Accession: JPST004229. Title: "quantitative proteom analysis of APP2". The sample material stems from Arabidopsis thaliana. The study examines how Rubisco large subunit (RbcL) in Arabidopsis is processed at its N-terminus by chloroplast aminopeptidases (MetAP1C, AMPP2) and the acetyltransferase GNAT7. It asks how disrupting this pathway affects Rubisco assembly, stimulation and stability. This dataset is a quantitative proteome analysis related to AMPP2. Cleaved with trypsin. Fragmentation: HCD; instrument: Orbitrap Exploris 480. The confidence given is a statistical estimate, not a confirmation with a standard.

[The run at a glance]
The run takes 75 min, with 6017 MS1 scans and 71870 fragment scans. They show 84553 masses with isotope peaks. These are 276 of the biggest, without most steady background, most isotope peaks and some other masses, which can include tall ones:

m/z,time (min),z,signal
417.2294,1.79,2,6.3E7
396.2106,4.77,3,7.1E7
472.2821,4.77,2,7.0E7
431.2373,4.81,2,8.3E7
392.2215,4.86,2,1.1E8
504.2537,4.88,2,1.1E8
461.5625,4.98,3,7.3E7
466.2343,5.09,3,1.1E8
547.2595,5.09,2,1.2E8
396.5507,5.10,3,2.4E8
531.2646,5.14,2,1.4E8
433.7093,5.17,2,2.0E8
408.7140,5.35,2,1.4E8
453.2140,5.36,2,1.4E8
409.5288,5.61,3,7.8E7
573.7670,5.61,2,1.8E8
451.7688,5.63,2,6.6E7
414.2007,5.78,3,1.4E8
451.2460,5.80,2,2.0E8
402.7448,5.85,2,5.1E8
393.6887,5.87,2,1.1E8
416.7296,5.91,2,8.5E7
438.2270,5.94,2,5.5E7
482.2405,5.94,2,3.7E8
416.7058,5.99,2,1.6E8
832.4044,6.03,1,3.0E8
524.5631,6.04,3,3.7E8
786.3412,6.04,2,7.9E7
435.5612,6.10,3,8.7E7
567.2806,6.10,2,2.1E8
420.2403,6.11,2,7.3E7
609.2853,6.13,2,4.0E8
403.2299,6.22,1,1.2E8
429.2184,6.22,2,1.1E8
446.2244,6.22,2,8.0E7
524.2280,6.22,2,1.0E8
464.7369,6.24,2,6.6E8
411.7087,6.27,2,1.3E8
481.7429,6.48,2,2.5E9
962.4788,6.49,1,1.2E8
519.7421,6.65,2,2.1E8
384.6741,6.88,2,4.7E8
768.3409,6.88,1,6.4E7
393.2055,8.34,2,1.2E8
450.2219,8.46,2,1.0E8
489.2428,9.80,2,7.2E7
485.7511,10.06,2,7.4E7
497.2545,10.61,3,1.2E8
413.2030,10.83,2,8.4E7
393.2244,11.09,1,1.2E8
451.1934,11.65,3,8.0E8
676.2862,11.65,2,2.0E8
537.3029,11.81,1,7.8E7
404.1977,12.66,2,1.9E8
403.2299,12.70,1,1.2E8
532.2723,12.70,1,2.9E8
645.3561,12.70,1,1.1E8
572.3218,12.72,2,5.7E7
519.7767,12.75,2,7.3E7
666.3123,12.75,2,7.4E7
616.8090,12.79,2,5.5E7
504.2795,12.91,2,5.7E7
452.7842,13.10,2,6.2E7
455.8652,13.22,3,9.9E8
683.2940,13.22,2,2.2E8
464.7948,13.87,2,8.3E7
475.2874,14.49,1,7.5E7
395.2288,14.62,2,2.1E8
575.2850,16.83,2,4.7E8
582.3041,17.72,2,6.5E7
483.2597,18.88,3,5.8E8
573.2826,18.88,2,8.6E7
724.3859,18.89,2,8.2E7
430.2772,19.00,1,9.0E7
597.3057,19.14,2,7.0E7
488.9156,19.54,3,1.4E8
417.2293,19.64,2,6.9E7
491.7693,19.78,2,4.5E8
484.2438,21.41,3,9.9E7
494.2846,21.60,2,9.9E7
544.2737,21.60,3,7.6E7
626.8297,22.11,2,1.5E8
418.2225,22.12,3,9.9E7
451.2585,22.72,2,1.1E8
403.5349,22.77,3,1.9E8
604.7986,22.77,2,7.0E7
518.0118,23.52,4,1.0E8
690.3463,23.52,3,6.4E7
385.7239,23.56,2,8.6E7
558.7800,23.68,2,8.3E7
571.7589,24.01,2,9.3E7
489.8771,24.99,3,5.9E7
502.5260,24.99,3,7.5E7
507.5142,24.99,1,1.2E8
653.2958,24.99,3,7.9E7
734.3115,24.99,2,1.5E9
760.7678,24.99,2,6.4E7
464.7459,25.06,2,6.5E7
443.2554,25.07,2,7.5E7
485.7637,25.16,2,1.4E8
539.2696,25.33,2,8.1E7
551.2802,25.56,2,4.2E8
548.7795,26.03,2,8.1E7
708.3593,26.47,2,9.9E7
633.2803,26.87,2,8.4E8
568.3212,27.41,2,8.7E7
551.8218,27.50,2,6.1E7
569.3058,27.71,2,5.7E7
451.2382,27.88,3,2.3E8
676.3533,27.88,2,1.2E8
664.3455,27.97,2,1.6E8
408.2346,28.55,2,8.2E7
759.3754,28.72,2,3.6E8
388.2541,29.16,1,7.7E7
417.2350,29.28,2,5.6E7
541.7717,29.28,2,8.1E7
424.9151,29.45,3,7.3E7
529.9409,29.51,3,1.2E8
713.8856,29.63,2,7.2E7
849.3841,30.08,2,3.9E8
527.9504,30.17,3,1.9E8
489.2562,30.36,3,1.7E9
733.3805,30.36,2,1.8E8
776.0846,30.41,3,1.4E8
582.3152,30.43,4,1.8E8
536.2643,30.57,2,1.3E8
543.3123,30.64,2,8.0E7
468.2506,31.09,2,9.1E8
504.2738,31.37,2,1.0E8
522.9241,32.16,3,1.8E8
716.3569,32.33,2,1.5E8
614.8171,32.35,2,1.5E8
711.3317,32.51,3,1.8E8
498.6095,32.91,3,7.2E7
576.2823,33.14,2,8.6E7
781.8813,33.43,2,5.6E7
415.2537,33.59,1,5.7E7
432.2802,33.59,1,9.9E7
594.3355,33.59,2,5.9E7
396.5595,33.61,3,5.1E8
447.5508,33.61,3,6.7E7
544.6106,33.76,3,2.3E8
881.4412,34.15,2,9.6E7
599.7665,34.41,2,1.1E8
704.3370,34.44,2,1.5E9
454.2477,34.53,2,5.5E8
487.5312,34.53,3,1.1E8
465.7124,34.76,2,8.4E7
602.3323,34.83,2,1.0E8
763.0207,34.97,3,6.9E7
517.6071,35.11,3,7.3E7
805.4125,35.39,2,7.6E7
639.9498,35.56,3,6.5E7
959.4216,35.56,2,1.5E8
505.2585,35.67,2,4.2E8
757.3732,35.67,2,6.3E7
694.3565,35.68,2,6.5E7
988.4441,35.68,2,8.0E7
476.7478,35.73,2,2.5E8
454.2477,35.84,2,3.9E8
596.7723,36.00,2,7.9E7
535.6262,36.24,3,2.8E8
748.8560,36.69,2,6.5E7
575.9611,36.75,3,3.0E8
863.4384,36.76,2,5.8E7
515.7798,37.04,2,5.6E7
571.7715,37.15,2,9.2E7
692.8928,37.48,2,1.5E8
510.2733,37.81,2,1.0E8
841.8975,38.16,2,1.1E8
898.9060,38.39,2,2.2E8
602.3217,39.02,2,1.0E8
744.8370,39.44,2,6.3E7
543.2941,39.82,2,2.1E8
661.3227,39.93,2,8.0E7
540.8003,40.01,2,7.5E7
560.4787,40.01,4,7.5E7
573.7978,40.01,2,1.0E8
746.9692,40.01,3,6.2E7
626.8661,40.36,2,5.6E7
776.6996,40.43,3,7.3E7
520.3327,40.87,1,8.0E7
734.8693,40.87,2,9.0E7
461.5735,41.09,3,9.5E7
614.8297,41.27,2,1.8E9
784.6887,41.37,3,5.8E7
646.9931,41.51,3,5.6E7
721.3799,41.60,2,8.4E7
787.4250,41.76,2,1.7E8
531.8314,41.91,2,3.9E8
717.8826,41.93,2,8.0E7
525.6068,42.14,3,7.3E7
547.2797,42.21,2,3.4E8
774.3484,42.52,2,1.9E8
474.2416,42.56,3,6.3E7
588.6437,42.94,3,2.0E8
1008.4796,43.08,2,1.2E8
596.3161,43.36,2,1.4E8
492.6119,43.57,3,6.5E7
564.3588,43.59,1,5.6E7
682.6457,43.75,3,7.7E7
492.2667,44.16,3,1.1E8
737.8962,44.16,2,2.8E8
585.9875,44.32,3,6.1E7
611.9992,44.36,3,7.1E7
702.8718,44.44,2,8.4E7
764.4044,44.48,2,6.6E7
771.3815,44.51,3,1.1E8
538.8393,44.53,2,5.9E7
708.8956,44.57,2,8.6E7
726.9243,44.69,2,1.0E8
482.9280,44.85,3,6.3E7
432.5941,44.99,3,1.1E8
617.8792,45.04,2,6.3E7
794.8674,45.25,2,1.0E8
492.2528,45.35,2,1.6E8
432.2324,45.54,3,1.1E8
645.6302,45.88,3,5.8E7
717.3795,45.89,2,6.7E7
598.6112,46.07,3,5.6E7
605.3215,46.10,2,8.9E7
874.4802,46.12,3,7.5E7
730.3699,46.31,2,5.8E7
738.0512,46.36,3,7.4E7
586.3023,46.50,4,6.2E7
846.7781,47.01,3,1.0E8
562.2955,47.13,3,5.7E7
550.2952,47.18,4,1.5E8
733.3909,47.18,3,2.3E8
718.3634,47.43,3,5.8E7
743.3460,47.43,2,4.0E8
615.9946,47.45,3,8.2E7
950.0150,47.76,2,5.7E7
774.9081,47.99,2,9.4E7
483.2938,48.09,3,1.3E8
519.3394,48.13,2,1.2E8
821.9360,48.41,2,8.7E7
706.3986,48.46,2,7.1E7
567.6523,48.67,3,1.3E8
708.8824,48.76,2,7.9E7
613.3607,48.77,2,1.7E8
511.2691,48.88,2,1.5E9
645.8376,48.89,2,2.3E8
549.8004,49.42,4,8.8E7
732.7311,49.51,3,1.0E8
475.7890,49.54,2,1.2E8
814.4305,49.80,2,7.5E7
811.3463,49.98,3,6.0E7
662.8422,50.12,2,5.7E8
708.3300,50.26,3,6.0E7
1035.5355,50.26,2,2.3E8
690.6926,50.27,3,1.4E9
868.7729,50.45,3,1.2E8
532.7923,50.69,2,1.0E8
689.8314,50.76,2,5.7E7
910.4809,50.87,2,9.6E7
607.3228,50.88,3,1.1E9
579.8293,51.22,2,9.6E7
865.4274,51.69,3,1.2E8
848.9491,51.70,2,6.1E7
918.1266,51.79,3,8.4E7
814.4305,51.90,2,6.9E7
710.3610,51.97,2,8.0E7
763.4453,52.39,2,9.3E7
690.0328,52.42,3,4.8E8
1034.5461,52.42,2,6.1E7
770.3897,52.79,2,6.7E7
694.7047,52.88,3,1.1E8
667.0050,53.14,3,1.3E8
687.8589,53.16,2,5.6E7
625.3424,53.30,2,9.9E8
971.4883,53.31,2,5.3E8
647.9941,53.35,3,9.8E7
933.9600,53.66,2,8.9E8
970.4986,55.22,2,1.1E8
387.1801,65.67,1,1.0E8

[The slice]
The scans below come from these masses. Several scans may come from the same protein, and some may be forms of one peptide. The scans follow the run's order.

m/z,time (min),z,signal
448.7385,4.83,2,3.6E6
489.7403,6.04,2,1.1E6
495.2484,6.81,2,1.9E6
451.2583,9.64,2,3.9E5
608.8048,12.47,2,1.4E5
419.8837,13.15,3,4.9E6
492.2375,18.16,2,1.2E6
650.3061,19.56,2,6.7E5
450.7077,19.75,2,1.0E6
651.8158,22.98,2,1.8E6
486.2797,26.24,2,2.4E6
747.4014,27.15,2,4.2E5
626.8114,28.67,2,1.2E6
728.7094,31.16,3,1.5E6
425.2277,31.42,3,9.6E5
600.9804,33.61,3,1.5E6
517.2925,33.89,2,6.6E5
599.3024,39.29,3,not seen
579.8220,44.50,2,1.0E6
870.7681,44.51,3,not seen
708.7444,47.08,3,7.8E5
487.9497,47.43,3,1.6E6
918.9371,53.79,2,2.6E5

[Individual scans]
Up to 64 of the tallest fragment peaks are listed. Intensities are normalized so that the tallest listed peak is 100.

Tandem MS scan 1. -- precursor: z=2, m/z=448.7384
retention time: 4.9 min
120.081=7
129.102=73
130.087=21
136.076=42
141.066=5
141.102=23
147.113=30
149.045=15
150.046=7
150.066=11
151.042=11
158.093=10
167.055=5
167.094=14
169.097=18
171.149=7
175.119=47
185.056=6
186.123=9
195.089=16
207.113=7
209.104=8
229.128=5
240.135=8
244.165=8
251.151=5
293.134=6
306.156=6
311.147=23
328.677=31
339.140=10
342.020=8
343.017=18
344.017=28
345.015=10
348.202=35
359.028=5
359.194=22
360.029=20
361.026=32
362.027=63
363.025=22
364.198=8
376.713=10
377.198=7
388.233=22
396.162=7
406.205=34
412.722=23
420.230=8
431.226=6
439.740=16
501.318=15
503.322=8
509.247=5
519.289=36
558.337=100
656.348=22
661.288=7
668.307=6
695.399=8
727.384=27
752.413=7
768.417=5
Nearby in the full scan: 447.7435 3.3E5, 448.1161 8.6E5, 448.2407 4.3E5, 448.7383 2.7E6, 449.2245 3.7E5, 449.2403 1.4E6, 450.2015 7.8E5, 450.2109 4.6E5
Shortlist:
- GSGHGIAAAR	99%
From: Presequence protease 1, chloroplastic/mitochondrial (PREP1, Q9LJL3)
Assigned peaks: y6 (558.337), y1 (175.119), y7(2+) (348.202), a4 (311.147), y4 (388.233), p-H2O(2+) (439.740), y5 (501.318), y8(2+) (376.713), b4 (339.140), y1-NH3 (158.093), y9(2+) (420.230), y7 (695.399), b5 (396.162), y8 (752.413), b6 (509.247), y2-NH3 (229.128)
Apparently also in the isolation window: APAHLGSSR (2+), giving b2 (169.097), b3 (240.135), y4 (406.205), y5 (519.289), y6 (656.348), y7 (727.384)

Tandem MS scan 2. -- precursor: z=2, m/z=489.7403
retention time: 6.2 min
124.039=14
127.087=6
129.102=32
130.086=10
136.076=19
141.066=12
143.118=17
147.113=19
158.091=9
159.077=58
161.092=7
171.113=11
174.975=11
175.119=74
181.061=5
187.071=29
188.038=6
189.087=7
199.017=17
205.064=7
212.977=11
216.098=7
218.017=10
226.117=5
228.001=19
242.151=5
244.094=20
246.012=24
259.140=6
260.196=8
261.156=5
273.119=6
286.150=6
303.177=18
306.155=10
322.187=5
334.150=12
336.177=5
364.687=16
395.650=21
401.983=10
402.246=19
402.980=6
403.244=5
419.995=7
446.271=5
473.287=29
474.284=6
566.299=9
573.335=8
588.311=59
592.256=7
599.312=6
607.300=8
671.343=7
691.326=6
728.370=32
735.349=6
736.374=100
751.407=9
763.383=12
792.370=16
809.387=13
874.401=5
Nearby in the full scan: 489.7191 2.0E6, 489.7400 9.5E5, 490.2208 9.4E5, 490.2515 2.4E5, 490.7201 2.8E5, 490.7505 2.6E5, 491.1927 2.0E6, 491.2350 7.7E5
Shortlist:
- TSVVSEDNK	90%
From: non-specific serine/threonine protein kinase (C24_LOCUS9561, A0A5S9X3M0)
Assigned peaks: y1-H2O (129.102), y1 (147.113), y1-NH3 (130.086), a2 (161.092), y5 (592.256), b2 (189.087), y6 (691.326), y2 (261.156)
Apparently also in the isolation window: DAGM[Oxidation]DAVQR (2+), giving y1 (175.119), b2 (187.071), b3 (244.094), y2 (303.177), y3 (402.246), y5 (588.311), y6 (735.349), y7 (792.370)

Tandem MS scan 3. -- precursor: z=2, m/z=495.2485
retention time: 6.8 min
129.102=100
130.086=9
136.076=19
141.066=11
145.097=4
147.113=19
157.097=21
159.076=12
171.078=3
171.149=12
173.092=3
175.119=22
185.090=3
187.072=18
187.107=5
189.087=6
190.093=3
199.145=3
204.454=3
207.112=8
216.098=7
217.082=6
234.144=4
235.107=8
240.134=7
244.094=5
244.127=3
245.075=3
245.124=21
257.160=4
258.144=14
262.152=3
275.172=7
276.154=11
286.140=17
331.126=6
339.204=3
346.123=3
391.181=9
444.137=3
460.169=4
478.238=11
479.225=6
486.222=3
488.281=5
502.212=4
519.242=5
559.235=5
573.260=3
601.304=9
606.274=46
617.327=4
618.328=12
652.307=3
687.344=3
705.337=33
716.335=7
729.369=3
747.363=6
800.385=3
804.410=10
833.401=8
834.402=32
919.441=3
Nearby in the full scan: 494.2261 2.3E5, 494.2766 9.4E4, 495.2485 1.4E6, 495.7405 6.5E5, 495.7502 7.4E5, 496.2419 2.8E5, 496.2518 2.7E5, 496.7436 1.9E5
Shortlist:
- GVSEENVQK	98%
From: Presequence protease 1, chloroplastic/mitochondrial (PREP1, Q9LJL3)
Assigned peaks: a2 (129.102), b2 (157.097), y1 (147.113), y2-NH3 (258.144), y1-NH3 (130.086), y7 (833.401), y2 (275.172), y4 (488.281), int SEEN (460.169), b5 (502.212), y2-H2O (257.160), y5 (617.327), int SEE (346.123), b3 (244.127)
Apparently also in the isolation window: ADVVSQDEK (2+), giving b2 (187.072), y2 (276.154), b3 (286.140), y3 (391.181), y4 (519.242), y5 (606.274), y6 (705.337), y7 (804.410), y8 (919.441)

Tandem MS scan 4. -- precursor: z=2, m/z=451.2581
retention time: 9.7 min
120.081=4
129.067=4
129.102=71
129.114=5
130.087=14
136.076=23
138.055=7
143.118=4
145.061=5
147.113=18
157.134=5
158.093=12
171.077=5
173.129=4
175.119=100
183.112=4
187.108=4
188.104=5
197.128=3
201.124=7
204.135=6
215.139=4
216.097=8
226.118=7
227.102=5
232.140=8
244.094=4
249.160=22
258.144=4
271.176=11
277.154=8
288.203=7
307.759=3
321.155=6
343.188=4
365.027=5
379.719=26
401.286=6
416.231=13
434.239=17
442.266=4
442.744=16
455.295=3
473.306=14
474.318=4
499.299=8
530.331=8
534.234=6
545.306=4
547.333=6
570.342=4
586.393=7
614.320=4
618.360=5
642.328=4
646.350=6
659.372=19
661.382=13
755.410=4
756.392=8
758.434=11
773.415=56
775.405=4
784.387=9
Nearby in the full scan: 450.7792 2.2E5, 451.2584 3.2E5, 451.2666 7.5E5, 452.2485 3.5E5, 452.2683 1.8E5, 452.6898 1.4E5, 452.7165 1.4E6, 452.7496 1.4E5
Shortlist:
- KNEELIR	99%
From: Equilibrative nucleotide transporter 1 (ENT1, Q8VXY7)
Assigned peaks: y1 (175.119), y6 (773.415), y5 (659.372), p-NH3(2+) (442.744), y1-NH3 (158.093), y2-NH3 (271.176), y4 (530.331), y6-NH3 (756.392), y2 (288.203), b2-NH3 (226.118), y3 (401.286), Imm-R (129.114), y6-H2O (755.410), b5 (614.320)

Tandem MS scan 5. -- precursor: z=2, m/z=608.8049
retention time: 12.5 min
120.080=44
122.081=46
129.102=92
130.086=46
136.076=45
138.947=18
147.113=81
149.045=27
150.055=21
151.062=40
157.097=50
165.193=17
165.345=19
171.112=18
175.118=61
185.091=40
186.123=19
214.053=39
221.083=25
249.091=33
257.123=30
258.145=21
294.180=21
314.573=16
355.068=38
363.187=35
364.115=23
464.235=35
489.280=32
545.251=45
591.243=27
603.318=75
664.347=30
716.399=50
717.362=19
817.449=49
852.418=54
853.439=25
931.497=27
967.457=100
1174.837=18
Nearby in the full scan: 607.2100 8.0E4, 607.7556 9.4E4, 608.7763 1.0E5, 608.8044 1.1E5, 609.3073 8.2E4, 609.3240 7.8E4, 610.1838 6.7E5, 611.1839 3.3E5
Shortlist:
- GNNNTINQSVR	99%
From: non-specific serine/threonine protein kinase (C24_LOCUS9561, A0A5S9X3M0)
Assigned peaks: y5 (603.318), y1 (175.118), y6 (716.399), y7 (817.449), y4 (489.280), y8 (931.497)
Apparently also in the isolation window: TM[Oxidation]DSTSLTSEK (2+), giving y1 (147.113), b2 (249.091), y3 (363.187), b3 (364.115), y4 (464.235), y6 (664.347), y9 (967.457)

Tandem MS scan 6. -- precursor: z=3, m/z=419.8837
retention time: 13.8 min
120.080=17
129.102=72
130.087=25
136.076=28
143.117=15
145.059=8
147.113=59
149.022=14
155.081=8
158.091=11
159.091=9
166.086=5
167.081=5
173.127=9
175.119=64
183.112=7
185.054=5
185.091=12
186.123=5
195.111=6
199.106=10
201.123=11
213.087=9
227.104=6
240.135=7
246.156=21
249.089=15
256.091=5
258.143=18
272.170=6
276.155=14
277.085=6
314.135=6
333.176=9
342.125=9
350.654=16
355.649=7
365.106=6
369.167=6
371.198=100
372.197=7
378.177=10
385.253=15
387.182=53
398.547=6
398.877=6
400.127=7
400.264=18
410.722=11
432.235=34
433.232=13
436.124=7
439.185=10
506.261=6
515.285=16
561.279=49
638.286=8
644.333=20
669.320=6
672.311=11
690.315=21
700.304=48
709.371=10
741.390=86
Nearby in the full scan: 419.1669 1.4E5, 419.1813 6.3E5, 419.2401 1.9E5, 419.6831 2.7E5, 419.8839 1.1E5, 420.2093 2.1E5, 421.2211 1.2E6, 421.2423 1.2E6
Shortlist: no confident match

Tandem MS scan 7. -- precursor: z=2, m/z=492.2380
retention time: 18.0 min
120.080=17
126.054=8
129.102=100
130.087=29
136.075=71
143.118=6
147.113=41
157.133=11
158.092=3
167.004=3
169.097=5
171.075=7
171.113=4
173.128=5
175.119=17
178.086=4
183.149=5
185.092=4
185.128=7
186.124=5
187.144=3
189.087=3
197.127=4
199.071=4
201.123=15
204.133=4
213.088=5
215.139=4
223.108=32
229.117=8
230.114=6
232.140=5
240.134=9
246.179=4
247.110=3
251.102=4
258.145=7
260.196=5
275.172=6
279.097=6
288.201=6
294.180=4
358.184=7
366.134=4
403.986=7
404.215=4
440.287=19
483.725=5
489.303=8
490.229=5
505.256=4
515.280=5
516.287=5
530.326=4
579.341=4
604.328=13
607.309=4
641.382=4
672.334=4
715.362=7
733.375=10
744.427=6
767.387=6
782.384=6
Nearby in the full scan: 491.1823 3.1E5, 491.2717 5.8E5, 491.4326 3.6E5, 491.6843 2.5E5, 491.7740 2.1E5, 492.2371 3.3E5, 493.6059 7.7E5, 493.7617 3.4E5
Shortlist:
- SYDITEQK	90%
From: Nudix hydrolase 7 (NUDT7, Q9SU14)
Assigned peaks: y1-H2O (129.102), Imm-Y (136.075), y1 (147.113), a2 (223.108), y1-NH3 (130.087), y6 (733.375), y6-H2O(2+) (358.184), y2-NH3 (258.145), y6-H2O (715.362), y2 (275.172), p-NH3(2+) (483.725), y3 (404.215), y4 (505.256), b2 (251.102), b3 (366.134)

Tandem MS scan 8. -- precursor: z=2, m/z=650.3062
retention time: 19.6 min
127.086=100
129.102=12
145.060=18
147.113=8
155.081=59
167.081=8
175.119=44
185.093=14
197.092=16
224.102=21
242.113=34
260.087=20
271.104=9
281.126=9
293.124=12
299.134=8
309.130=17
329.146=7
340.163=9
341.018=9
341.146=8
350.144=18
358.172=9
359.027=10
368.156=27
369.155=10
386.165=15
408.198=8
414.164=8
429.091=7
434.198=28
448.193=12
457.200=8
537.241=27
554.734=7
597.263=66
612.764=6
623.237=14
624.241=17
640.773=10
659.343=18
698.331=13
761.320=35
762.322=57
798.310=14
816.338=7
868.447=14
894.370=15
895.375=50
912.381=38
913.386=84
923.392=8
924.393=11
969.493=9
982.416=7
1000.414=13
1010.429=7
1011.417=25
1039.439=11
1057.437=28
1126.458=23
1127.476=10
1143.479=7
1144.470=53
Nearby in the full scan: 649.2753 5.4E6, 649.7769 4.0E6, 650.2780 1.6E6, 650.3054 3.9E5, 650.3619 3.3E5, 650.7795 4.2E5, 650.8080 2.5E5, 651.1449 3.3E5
Shortlist:
- SGDATAVYASTEK	90%
From: Bifunctional UDP-glucose 4-epimerase and UDP-xylose 4-epimerase 1 (UGE1, Q42605)
Assigned peaks: b3 (260.087), b2 (145.060), y8 (868.447), y6 (698.331), y1-H2O (129.102), y9 (969.493), b5-H2O (414.164), y1 (147.113)

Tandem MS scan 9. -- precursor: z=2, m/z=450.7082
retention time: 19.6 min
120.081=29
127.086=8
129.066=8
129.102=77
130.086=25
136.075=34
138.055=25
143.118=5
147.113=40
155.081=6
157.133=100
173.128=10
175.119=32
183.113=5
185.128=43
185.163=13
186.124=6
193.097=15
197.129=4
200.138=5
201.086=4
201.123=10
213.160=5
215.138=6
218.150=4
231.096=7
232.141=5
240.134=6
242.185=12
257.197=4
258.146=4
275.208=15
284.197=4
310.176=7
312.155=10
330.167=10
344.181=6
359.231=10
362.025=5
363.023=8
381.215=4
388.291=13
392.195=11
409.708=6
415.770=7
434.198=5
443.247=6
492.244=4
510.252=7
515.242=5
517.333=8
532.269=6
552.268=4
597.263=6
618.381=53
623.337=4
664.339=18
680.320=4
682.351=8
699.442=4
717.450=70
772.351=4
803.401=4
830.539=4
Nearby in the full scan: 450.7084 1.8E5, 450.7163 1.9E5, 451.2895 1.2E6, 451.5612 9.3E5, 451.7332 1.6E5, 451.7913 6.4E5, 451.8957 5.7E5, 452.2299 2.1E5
Shortlist:
- GAGYFEEK	35%
- something unlisted	65%
From: non-specific serine/threonine protein kinase (C24_LOCUS9561, A0A5S9X3M0), if the peptide is right
Assigned peaks: y1-H2O (129.102), y1 (147.113), Imm-Y (136.075), Imm-F (120.081), y1-NH3 (130.086), b2 (129.066), y4 (552.268), y2-H2O (258.146), y6 (772.351)

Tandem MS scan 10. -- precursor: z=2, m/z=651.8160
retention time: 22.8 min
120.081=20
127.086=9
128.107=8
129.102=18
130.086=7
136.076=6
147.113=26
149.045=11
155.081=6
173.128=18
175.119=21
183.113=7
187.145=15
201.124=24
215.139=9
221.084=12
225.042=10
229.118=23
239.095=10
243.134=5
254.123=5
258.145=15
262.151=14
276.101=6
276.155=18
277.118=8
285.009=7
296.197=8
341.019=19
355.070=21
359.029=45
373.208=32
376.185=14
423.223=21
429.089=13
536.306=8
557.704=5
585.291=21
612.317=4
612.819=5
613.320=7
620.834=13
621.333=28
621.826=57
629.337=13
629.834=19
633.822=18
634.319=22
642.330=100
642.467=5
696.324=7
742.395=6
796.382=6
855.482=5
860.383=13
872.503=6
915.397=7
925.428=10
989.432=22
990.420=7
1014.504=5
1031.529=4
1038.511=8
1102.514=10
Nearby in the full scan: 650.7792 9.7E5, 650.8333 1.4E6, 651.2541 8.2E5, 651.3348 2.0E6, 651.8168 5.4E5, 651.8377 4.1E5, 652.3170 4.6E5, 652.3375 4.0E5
Shortlist:
- VTIEM[Oxidation]QPDPEK	99%
From: Presequence protease 1, chloroplastic/mitochondrial (PREP1, Q9LJL3) (or a close relative)
Assigned peaks: y3 (373.208), y1 (147.113), b2 (201.124), y8 (989.432), y5 (585.291), y1-H2O (129.102), y2 (276.155), a2 (173.128), y2-H2O (258.145), y7 (860.383), y8-CH4SO (925.428), y9 (1102.514), y9-CH4SO (1038.511), b3-H2O (296.197), b2-H2O (183.113), y6-NH3 (696.324), y1-NH3 (130.086), y7-CH4SO (796.382)

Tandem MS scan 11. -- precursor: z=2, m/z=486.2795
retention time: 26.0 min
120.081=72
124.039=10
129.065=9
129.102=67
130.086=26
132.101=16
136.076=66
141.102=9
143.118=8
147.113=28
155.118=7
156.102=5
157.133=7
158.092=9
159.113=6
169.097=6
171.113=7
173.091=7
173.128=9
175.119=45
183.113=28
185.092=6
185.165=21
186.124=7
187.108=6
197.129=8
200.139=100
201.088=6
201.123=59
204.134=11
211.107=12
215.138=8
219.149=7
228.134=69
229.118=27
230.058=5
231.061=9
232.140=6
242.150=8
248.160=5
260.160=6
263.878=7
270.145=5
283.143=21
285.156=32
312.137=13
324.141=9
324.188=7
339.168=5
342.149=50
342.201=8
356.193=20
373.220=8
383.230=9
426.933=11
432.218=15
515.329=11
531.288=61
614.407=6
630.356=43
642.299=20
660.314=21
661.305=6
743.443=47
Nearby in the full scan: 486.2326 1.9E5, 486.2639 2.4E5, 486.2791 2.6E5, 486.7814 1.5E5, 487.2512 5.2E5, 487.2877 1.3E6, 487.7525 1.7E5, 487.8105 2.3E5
Shortlist:
- EVLVVQER	99%
From: Nudix hydrolase 7 (NUDT7, Q9SU14)
Assigned peaks: y4 (531.288), a2 (201.123), y6 (743.443), y1 (175.119), y5 (630.356), b2 (229.118), y3 (432.218), b2-H2O (211.107), y1-NH3 (158.092), b3 (342.201), b3-H2O (324.188)

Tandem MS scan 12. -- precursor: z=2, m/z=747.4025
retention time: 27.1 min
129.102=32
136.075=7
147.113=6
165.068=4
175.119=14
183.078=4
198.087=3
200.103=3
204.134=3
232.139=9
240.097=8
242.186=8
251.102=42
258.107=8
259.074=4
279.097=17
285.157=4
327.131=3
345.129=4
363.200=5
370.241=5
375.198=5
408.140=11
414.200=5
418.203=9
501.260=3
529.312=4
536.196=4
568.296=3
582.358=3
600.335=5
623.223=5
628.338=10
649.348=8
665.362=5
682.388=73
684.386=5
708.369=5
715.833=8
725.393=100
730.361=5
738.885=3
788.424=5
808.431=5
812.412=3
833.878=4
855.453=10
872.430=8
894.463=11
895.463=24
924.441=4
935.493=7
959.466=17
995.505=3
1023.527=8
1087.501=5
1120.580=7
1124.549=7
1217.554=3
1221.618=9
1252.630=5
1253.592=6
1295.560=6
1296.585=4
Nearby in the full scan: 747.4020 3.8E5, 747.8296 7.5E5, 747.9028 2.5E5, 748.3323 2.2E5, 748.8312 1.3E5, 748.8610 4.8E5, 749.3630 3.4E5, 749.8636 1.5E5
Shortlist:
- LKQETPDPPEALR	98%
From: Presequence protease 1, chloroplastic/mitochondrial (PREP1, Q9LJL3)
Assigned peaks: y6 (682.388), y1 (175.119), y8 (894.463), b2 (242.186), y10 (1124.549), b5 (600.335), y6-NH3 (665.362), b3 (370.241), y11 (1252.630), p-NH3(2+) (738.885), y9 (995.505), b10(2+) (568.296), b7 (812.412)

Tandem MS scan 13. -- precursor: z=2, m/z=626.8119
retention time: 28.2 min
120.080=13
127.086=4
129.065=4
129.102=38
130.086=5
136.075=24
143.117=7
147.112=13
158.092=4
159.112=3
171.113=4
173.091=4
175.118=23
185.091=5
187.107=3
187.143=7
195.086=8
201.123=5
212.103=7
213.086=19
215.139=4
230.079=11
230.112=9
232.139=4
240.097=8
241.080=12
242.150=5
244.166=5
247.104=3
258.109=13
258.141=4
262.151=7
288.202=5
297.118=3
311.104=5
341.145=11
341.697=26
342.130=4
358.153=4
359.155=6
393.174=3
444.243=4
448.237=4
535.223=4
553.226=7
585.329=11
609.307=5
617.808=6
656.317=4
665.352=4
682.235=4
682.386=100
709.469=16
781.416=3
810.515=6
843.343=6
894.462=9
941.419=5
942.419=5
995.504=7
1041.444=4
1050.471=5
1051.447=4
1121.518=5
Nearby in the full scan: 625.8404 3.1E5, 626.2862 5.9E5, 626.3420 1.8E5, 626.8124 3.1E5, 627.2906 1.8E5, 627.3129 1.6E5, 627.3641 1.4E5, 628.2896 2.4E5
Against scan 12, the neutral mass is about 241.18 Da lighter. Recurring here: that scan's y1, y6, y8 and y9. Shifted by that mass: that scan's b5 to 359.155 (b3 here).
Shortlist:
- QETPDPPEALR	99%
From: Presequence protease 1, chloroplastic/mitochondrial (PREP1, Q9LJL3)
Assigned peaks: y6 (682.386), y6(2+) (341.697), y1 (175.118), int PD (213.086), b2 (258.109), b2-NH3 (241.080), b3-H2O (341.145), y5 (585.329), a2 (230.112), y8 (894.462), b2-H2O (240.097), y9 (995.504), b5-H2O (553.226), p-H2O(2+) (617.808), b3 (359.155), int PD-CO (185.091), y2 (288.202), b3-NH3 (342.130), y6-NH3 (665.352), y1-NH3 (158.092)

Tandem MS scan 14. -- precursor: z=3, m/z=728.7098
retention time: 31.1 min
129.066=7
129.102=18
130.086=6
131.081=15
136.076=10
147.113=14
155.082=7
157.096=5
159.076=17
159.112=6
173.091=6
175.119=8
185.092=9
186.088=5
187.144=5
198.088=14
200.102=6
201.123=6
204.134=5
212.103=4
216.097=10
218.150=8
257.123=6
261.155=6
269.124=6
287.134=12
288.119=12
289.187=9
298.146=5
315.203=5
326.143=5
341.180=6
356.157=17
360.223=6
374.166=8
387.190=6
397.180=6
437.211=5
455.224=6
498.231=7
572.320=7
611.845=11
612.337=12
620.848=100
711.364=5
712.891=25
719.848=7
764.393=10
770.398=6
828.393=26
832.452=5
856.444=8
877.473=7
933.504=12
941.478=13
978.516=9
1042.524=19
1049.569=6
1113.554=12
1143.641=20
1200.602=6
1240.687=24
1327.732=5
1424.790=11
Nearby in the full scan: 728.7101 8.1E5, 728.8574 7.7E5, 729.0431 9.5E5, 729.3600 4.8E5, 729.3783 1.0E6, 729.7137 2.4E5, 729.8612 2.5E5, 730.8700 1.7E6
Shortlist:
- SAQSVTADPSPPITDTNKLNK	99%
From: Dihydroxy-acid dehydratase, chloroplastic (DHAD, Q9LIR4)
Assigned peaks: y11(2+) (620.848), y13(2+) (712.891), y11 (1240.687), y10 (1143.641), y1-H2O (129.102), b4-H2O (356.157), b2 (159.076), y2(2+) (131.081), y1 (147.113), int QS-H2O (198.088), b3 (287.134), y8 (933.504), int TAD (288.119), y11-NH3(2+) (612.337), y11-H2O(2+) (611.845), int QS (216.097), int PS (185.092), y16(2+) (856.444), b4 (374.166), int TA-H2O (155.082), y10(2+) (572.320), y2 (261.155), int AQ (200.102), int TA (173.091), b5-H2O (455.224), b3-H2O (269.124), int VT (201.123), y14(2+) (770.398), y1-NH3 (130.086), int VTAD (387.190), int PS-CO (157.096), y7 (832.452), y12 (1327.732)

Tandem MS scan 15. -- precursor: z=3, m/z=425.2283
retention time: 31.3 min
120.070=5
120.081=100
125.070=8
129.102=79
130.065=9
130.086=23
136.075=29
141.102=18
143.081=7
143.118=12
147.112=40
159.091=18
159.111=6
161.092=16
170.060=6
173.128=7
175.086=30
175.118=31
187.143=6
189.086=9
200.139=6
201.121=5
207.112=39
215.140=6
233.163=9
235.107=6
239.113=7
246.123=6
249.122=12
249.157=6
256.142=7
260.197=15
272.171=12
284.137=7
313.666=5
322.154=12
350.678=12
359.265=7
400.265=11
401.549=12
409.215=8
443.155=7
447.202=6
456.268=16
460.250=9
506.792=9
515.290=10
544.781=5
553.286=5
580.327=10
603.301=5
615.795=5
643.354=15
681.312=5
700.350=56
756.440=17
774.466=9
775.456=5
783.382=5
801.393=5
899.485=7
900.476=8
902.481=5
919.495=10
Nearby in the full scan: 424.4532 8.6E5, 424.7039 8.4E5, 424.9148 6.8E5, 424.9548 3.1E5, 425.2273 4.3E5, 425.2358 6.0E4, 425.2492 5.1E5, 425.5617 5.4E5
Shortlist:
- APWYIQDKPR	99%
From: Beta-hexosaminidase 1 (HEXO1, A7WM73)
Assigned peaks: y1 (175.118), Imm-Y (136.075), a2 (141.102), Imm-W (159.091), y6 (756.440), y5 (643.354), y9(3+) (401.549), y2 (272.171), y3 (400.265), y7 (919.495), y4 (515.290), y7(2+) (460.250), int PWY (447.202), y8-NH3(2+) (544.781), y8(2+) (553.286), y5-NH3(2+) (313.666)

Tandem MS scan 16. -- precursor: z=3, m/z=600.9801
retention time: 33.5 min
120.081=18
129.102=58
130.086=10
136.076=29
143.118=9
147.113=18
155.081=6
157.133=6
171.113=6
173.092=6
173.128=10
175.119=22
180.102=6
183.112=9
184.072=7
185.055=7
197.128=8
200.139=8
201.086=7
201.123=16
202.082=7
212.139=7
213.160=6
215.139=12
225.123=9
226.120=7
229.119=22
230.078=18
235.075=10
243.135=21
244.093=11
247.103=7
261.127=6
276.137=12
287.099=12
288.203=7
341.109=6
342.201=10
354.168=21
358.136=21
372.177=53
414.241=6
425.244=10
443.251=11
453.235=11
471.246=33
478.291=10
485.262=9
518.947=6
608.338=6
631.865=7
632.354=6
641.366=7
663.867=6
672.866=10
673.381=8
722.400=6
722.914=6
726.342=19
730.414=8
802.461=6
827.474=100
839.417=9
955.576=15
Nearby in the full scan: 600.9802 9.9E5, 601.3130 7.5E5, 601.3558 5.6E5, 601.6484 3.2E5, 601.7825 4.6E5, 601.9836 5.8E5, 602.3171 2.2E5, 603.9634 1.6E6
Shortlist:
- NDQVELM[Oxidation]KPGATVNLR	99%
From: Expressed protein (At2g33845, Q8RYC3)
Assigned peaks: y8 (827.474), y1 (175.119), b3 (358.136), b2 (230.078), y9 (955.576), y12(2+) (672.866), int VEL (342.201), y9(2+) (478.291), y7 (730.414), int PGA (226.120), y2 (288.203), a2 (202.082), y13(2+) (722.400), y12-H2O(2+) (663.867), b3-NH3 (341.109), y8(2+) (414.241), y11(2+) (608.338)

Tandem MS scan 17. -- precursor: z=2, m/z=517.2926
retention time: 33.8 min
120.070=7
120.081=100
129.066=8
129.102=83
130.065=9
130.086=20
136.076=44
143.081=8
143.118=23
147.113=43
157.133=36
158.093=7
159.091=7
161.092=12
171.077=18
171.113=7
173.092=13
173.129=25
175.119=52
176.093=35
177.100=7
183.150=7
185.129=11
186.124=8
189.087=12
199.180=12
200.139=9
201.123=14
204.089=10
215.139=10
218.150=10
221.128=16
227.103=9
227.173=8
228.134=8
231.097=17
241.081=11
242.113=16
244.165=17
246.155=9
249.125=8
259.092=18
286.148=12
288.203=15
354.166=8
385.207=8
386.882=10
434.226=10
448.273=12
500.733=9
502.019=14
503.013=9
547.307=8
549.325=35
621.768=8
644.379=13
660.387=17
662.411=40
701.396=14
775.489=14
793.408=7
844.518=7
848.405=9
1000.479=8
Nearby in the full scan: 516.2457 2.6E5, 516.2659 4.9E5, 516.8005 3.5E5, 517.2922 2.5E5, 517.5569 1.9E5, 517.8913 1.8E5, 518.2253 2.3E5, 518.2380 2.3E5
Shortlist:
- EEILTTSLK	99%
From: Presequence protease 1, chloroplastic/mitochondrial (PREP1, Q9LJL3)
Assigned peaks: y1-H2O (129.102), y1 (147.113), y6 (662.411), y5 (549.325), y1-NH3 (130.086), b2 (259.092), a2 (231.097), y7 (775.489), y4 (448.273), b2-H2O (241.081), b3-H2O (354.166)

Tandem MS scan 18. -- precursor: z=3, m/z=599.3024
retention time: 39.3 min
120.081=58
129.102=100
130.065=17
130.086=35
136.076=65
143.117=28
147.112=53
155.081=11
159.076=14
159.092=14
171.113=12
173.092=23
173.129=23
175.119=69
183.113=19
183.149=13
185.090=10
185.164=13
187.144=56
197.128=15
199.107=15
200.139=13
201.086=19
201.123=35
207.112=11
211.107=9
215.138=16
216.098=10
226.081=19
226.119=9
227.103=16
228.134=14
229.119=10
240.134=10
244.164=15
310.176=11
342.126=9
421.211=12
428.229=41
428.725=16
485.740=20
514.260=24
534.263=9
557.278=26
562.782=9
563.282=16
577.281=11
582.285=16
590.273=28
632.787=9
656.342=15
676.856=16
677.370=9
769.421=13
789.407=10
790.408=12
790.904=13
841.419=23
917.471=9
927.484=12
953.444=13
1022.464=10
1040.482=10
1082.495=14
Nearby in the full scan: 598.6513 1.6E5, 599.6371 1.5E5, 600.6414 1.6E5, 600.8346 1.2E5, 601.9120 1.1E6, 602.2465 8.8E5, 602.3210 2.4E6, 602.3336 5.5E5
Shortlist:
- AENEPSIQSALVSASHR	90%
From: non-specific serine/threonine protein kinase (AT9943_LOCUS14639, A0A7G2EVH9)
Assigned peaks: y1 (175.119), y5 (557.278), a2 (173.092), b2 (201.086), y13(2+) (676.856), y6 (656.342), y7 (769.421), y9 (927.484), y15-H2O(2+) (789.407)

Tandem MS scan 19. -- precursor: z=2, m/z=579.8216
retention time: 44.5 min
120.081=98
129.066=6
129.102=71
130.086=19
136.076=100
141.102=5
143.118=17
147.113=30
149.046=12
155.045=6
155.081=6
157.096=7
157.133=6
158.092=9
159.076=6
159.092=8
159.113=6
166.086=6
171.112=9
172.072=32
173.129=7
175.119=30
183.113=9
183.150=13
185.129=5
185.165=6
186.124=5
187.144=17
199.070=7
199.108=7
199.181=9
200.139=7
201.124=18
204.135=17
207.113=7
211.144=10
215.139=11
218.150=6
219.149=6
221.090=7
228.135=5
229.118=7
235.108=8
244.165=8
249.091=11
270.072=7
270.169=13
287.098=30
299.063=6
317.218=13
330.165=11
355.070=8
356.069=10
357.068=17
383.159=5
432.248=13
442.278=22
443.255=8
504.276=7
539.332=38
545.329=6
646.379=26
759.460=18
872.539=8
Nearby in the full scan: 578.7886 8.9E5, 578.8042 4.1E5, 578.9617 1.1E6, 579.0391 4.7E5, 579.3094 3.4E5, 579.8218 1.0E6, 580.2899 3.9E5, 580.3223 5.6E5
Shortlist:
- NGDIITIDIGK	99%
From: Dihydroxy-acid dehydratase, chloroplastic (DHAD, Q9LIR4)
Assigned peaks: y1-H2O (129.102), b2 (172.072), y1 (147.113), b3 (287.098), y6 (646.379), y1-NH3 (130.086), y7 (759.460), y2 (204.135), y4 (432.248), y3 (317.218), int TID (330.165), y8 (872.539), b3-NH3 (270.072), y5 (545.329), b2-NH3 (155.045), b4-NH3 (383.159), y2-H2O (186.124)

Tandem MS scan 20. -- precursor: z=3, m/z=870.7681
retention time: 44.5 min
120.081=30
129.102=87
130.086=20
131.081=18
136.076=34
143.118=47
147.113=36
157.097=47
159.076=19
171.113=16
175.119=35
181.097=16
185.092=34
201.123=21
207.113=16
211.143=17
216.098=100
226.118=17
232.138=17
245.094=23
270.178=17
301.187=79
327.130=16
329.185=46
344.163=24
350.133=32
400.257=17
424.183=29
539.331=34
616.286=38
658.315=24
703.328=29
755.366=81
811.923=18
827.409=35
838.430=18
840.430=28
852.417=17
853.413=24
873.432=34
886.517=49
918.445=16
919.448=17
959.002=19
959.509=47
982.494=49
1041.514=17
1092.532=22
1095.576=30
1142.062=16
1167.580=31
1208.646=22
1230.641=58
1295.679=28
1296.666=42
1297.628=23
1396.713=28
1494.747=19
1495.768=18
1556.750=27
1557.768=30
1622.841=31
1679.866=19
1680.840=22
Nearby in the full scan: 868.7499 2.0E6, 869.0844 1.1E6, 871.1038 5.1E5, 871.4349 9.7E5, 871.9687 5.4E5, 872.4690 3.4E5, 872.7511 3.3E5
Shortlist:
- SAGIVTDSEAGPETSLLLNPHEGSTK	99%
From: Equilibrative nucleotide transporter 1 (ENT1, Q8VXY7)
Assigned peaks: b3 (216.098), y1-H2O (129.102), y7 (755.366), a4 (301.187), y9 (982.494), b4 (329.185), y1 (147.113), y15 (1622.841), y10 (1095.576), y16(2+) (840.430), y12 (1295.679), y6 (658.315), y11 (1208.646), y1-NH3 (130.086), y16 (1679.866), b2 (159.076), a2 (131.081), y15(2+) (811.923), int AGP (226.118), y20(2+) (1041.514)

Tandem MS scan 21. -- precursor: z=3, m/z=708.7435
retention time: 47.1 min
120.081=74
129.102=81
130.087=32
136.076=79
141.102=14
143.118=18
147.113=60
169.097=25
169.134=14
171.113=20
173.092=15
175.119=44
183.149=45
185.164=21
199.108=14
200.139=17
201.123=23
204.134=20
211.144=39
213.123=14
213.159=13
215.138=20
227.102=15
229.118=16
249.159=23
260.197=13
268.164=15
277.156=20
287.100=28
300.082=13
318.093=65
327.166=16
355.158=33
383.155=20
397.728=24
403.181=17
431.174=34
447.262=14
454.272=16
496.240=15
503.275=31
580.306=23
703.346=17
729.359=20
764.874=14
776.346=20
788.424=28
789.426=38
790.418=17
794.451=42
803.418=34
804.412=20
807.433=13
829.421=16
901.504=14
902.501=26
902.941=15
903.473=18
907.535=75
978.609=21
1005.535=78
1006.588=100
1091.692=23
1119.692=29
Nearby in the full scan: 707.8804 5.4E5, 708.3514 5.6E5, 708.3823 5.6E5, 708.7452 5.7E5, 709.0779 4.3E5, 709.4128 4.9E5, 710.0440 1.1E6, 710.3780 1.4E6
Shortlist:
- LPLRNEAIVIPTQVNYVGK	99%
From: Presequence protease 1, chloroplastic/mitochondrial (PREP1, Q9LJL3) (or a close relative)
Assigned peaks: y1-H2O (129.102), Imm-Y (136.076), y9 (1005.535), b8 (907.535), y1 (147.113), a2 (183.149), b7 (794.451), b2 (211.144), y1-NH3 (130.087), y9(2+) (503.275), b10 (1119.692), b16-H2O(2+) (902.501), b7(2+) (397.728), y5 (580.306), a10 (1091.692), int IV-CO (185.164), int PT-CO (171.113), y2 (204.134), y7-NH3 (790.418), b8(2+) (454.272), int PTQ (327.166), int PT (199.108), int IV (213.159), y7 (807.433)

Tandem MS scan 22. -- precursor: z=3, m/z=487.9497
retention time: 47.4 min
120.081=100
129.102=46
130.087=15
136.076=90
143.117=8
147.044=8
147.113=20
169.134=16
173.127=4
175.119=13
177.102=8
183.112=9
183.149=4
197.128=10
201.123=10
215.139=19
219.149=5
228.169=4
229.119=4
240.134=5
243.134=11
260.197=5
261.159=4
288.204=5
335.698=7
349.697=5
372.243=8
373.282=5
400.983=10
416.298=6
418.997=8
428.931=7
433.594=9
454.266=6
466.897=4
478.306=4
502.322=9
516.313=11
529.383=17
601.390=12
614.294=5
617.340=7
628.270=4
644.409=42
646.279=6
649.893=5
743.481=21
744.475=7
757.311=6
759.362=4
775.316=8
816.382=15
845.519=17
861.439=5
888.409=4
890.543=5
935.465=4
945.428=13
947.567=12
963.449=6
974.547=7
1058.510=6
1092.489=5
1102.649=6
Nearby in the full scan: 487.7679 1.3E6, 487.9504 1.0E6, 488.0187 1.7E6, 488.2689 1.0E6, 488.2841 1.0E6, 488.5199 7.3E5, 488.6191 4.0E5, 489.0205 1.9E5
Shortlist:
- YPVKEPFVELLK	99%
From: Presequence protease 1, chloroplastic/mitochondrial (PREP1, Q9LJL3)
Assigned peaks: Imm-F (120.081), Imm-Y (136.076), y1-H2O (129.102), y1 (147.113), y7 (845.519), y1-NH3 (130.087), y5 (601.390), y11(3+) (433.594), y4 (502.322), b5 (617.340), y8 (974.547), int PVKE (454.266), y9 (1102.649), b7 (861.439), y11(2+) (649.893), y3 (373.282), y2 (260.197)

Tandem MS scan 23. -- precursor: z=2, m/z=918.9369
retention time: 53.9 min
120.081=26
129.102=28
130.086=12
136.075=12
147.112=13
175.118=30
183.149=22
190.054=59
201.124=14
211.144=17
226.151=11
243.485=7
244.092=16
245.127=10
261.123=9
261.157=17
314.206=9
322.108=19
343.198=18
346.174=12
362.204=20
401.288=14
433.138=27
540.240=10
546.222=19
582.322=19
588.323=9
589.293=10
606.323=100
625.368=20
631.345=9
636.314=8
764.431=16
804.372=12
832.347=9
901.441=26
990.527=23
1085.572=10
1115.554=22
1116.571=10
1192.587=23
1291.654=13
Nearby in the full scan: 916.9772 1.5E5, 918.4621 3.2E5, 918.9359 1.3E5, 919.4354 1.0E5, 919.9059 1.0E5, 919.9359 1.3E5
Shortlist:
- [Acetyl]-M[Oxidation]DQIVNVDEFQELAK	90%
From: Peroxisomal (S)-2-hydroxyacid oxidase GLO4 (GLO4, Q9LJH5) (or a close relative)
Assigned peaks: b1 (190.054), y1-H2O (129.102), b3 (433.138), Imm-F (120.081), y10 (1192.587), b4 (546.222), y2-NH3 (201.124), y11 (1291.654), y1 (147.112), y1-NH3 (130.086), y3-NH3 (314.206)

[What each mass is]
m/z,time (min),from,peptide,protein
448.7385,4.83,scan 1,GSGHGIAAAR,PREP1
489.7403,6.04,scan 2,TSVVSEDNK,non-specific serine/threonine protein kinase (A0A5S9X3M0)
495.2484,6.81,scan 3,GVSEENVQK,PREP1
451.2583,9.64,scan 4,KNEELIR,ENT1
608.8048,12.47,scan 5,GNNNTINQSVR,non-specific serine/threonine protein kinase (A0A5S9X3M0)
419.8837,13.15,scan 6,unassigned,-
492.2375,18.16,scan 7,SYDITEQK,NUDT7
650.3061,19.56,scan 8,SGDATAVYASTEK,UGE1
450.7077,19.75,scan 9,GAGYFEEK (only a guess),"non-specific serine/threonine protein kinase (A0A5S9X3M0), if the peptide is right"
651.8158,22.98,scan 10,VTIEM[Oxidation]QPDPEK,PREP1 (or a close relative)
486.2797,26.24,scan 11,EVLVVQER,NUDT7
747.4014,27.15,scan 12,LKQETPDPPEALR,PREP1
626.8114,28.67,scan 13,QETPDPPEALR,PREP1
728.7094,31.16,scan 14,SAQSVTADPSPPITDTNKLNK,DHAD
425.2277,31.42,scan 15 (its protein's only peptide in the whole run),APWYIQDKPR,HEXO1 (rests on one peptide)
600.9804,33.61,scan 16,NDQVELM[Oxidation]KPGATVNLR,Expressed protein (Q8RYC3)
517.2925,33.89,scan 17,EEILTTSLK,PREP1
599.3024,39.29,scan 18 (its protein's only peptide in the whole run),AENEPSIQSALVSASHR,non-specific serine/threonine protein kinase (A0A7G2EVH9) (rests on one peptide)
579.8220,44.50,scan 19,NGDIITIDIGK,DHAD
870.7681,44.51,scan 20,SAGIVTDSEAGPETSLLLNPHEGSTK,ENT1
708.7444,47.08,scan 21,LPLRNEAIVIPTQVNYVGK,PREP1 (or a close relative)
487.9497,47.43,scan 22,YPVKEPFVELLK,PREP1
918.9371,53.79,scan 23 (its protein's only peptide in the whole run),[Acetyl]-M[Oxidation]DQIVNVDEFQELAK,GLO4 (or a close relative) (rests on one peptide)

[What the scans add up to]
- Scans 1, 3, 10, 12, 13, 17, 21 and 22: 8 peptides of Presequence protease 1, chloroplastic/mitochondrial (PREP1, Q9LJL3). These scans cover residues 175-186, 452-460, 562-572, 608-620, 779-788, 883-901 and 1028-1036 of its 1080 residues. 2 of the peptides could also come from a close relative.
- Scans 2 and 5: 2 peptides of non-specific serine/threonine protein kinase (C24_LOCUS9561, A0A5S9X3M0). These scans cover residues 377-385 and 600-610 of its 683 residues. Scan 9 may belong here too.
- Scans 4 and 20: 2 peptides of Equilibrative nucleotide transporter 1 (ENT1, Q8VXY7). These scans cover residues 29-54 and 266-272 of its 450 residues.
- Scans 7 and 11: 2 peptides of Nudix hydrolase 7 (NUDT7, Q9SU14). These scans cover residues 117-124 and 195-202 of its 282 residues.
- Scans 14 and 19: 2 peptides of Dihydroxy-acid dehydratase, chloroplastic (DHAD, Q9LIR4). These scans cover residues 35-55 and 549-559 of its 608 residues.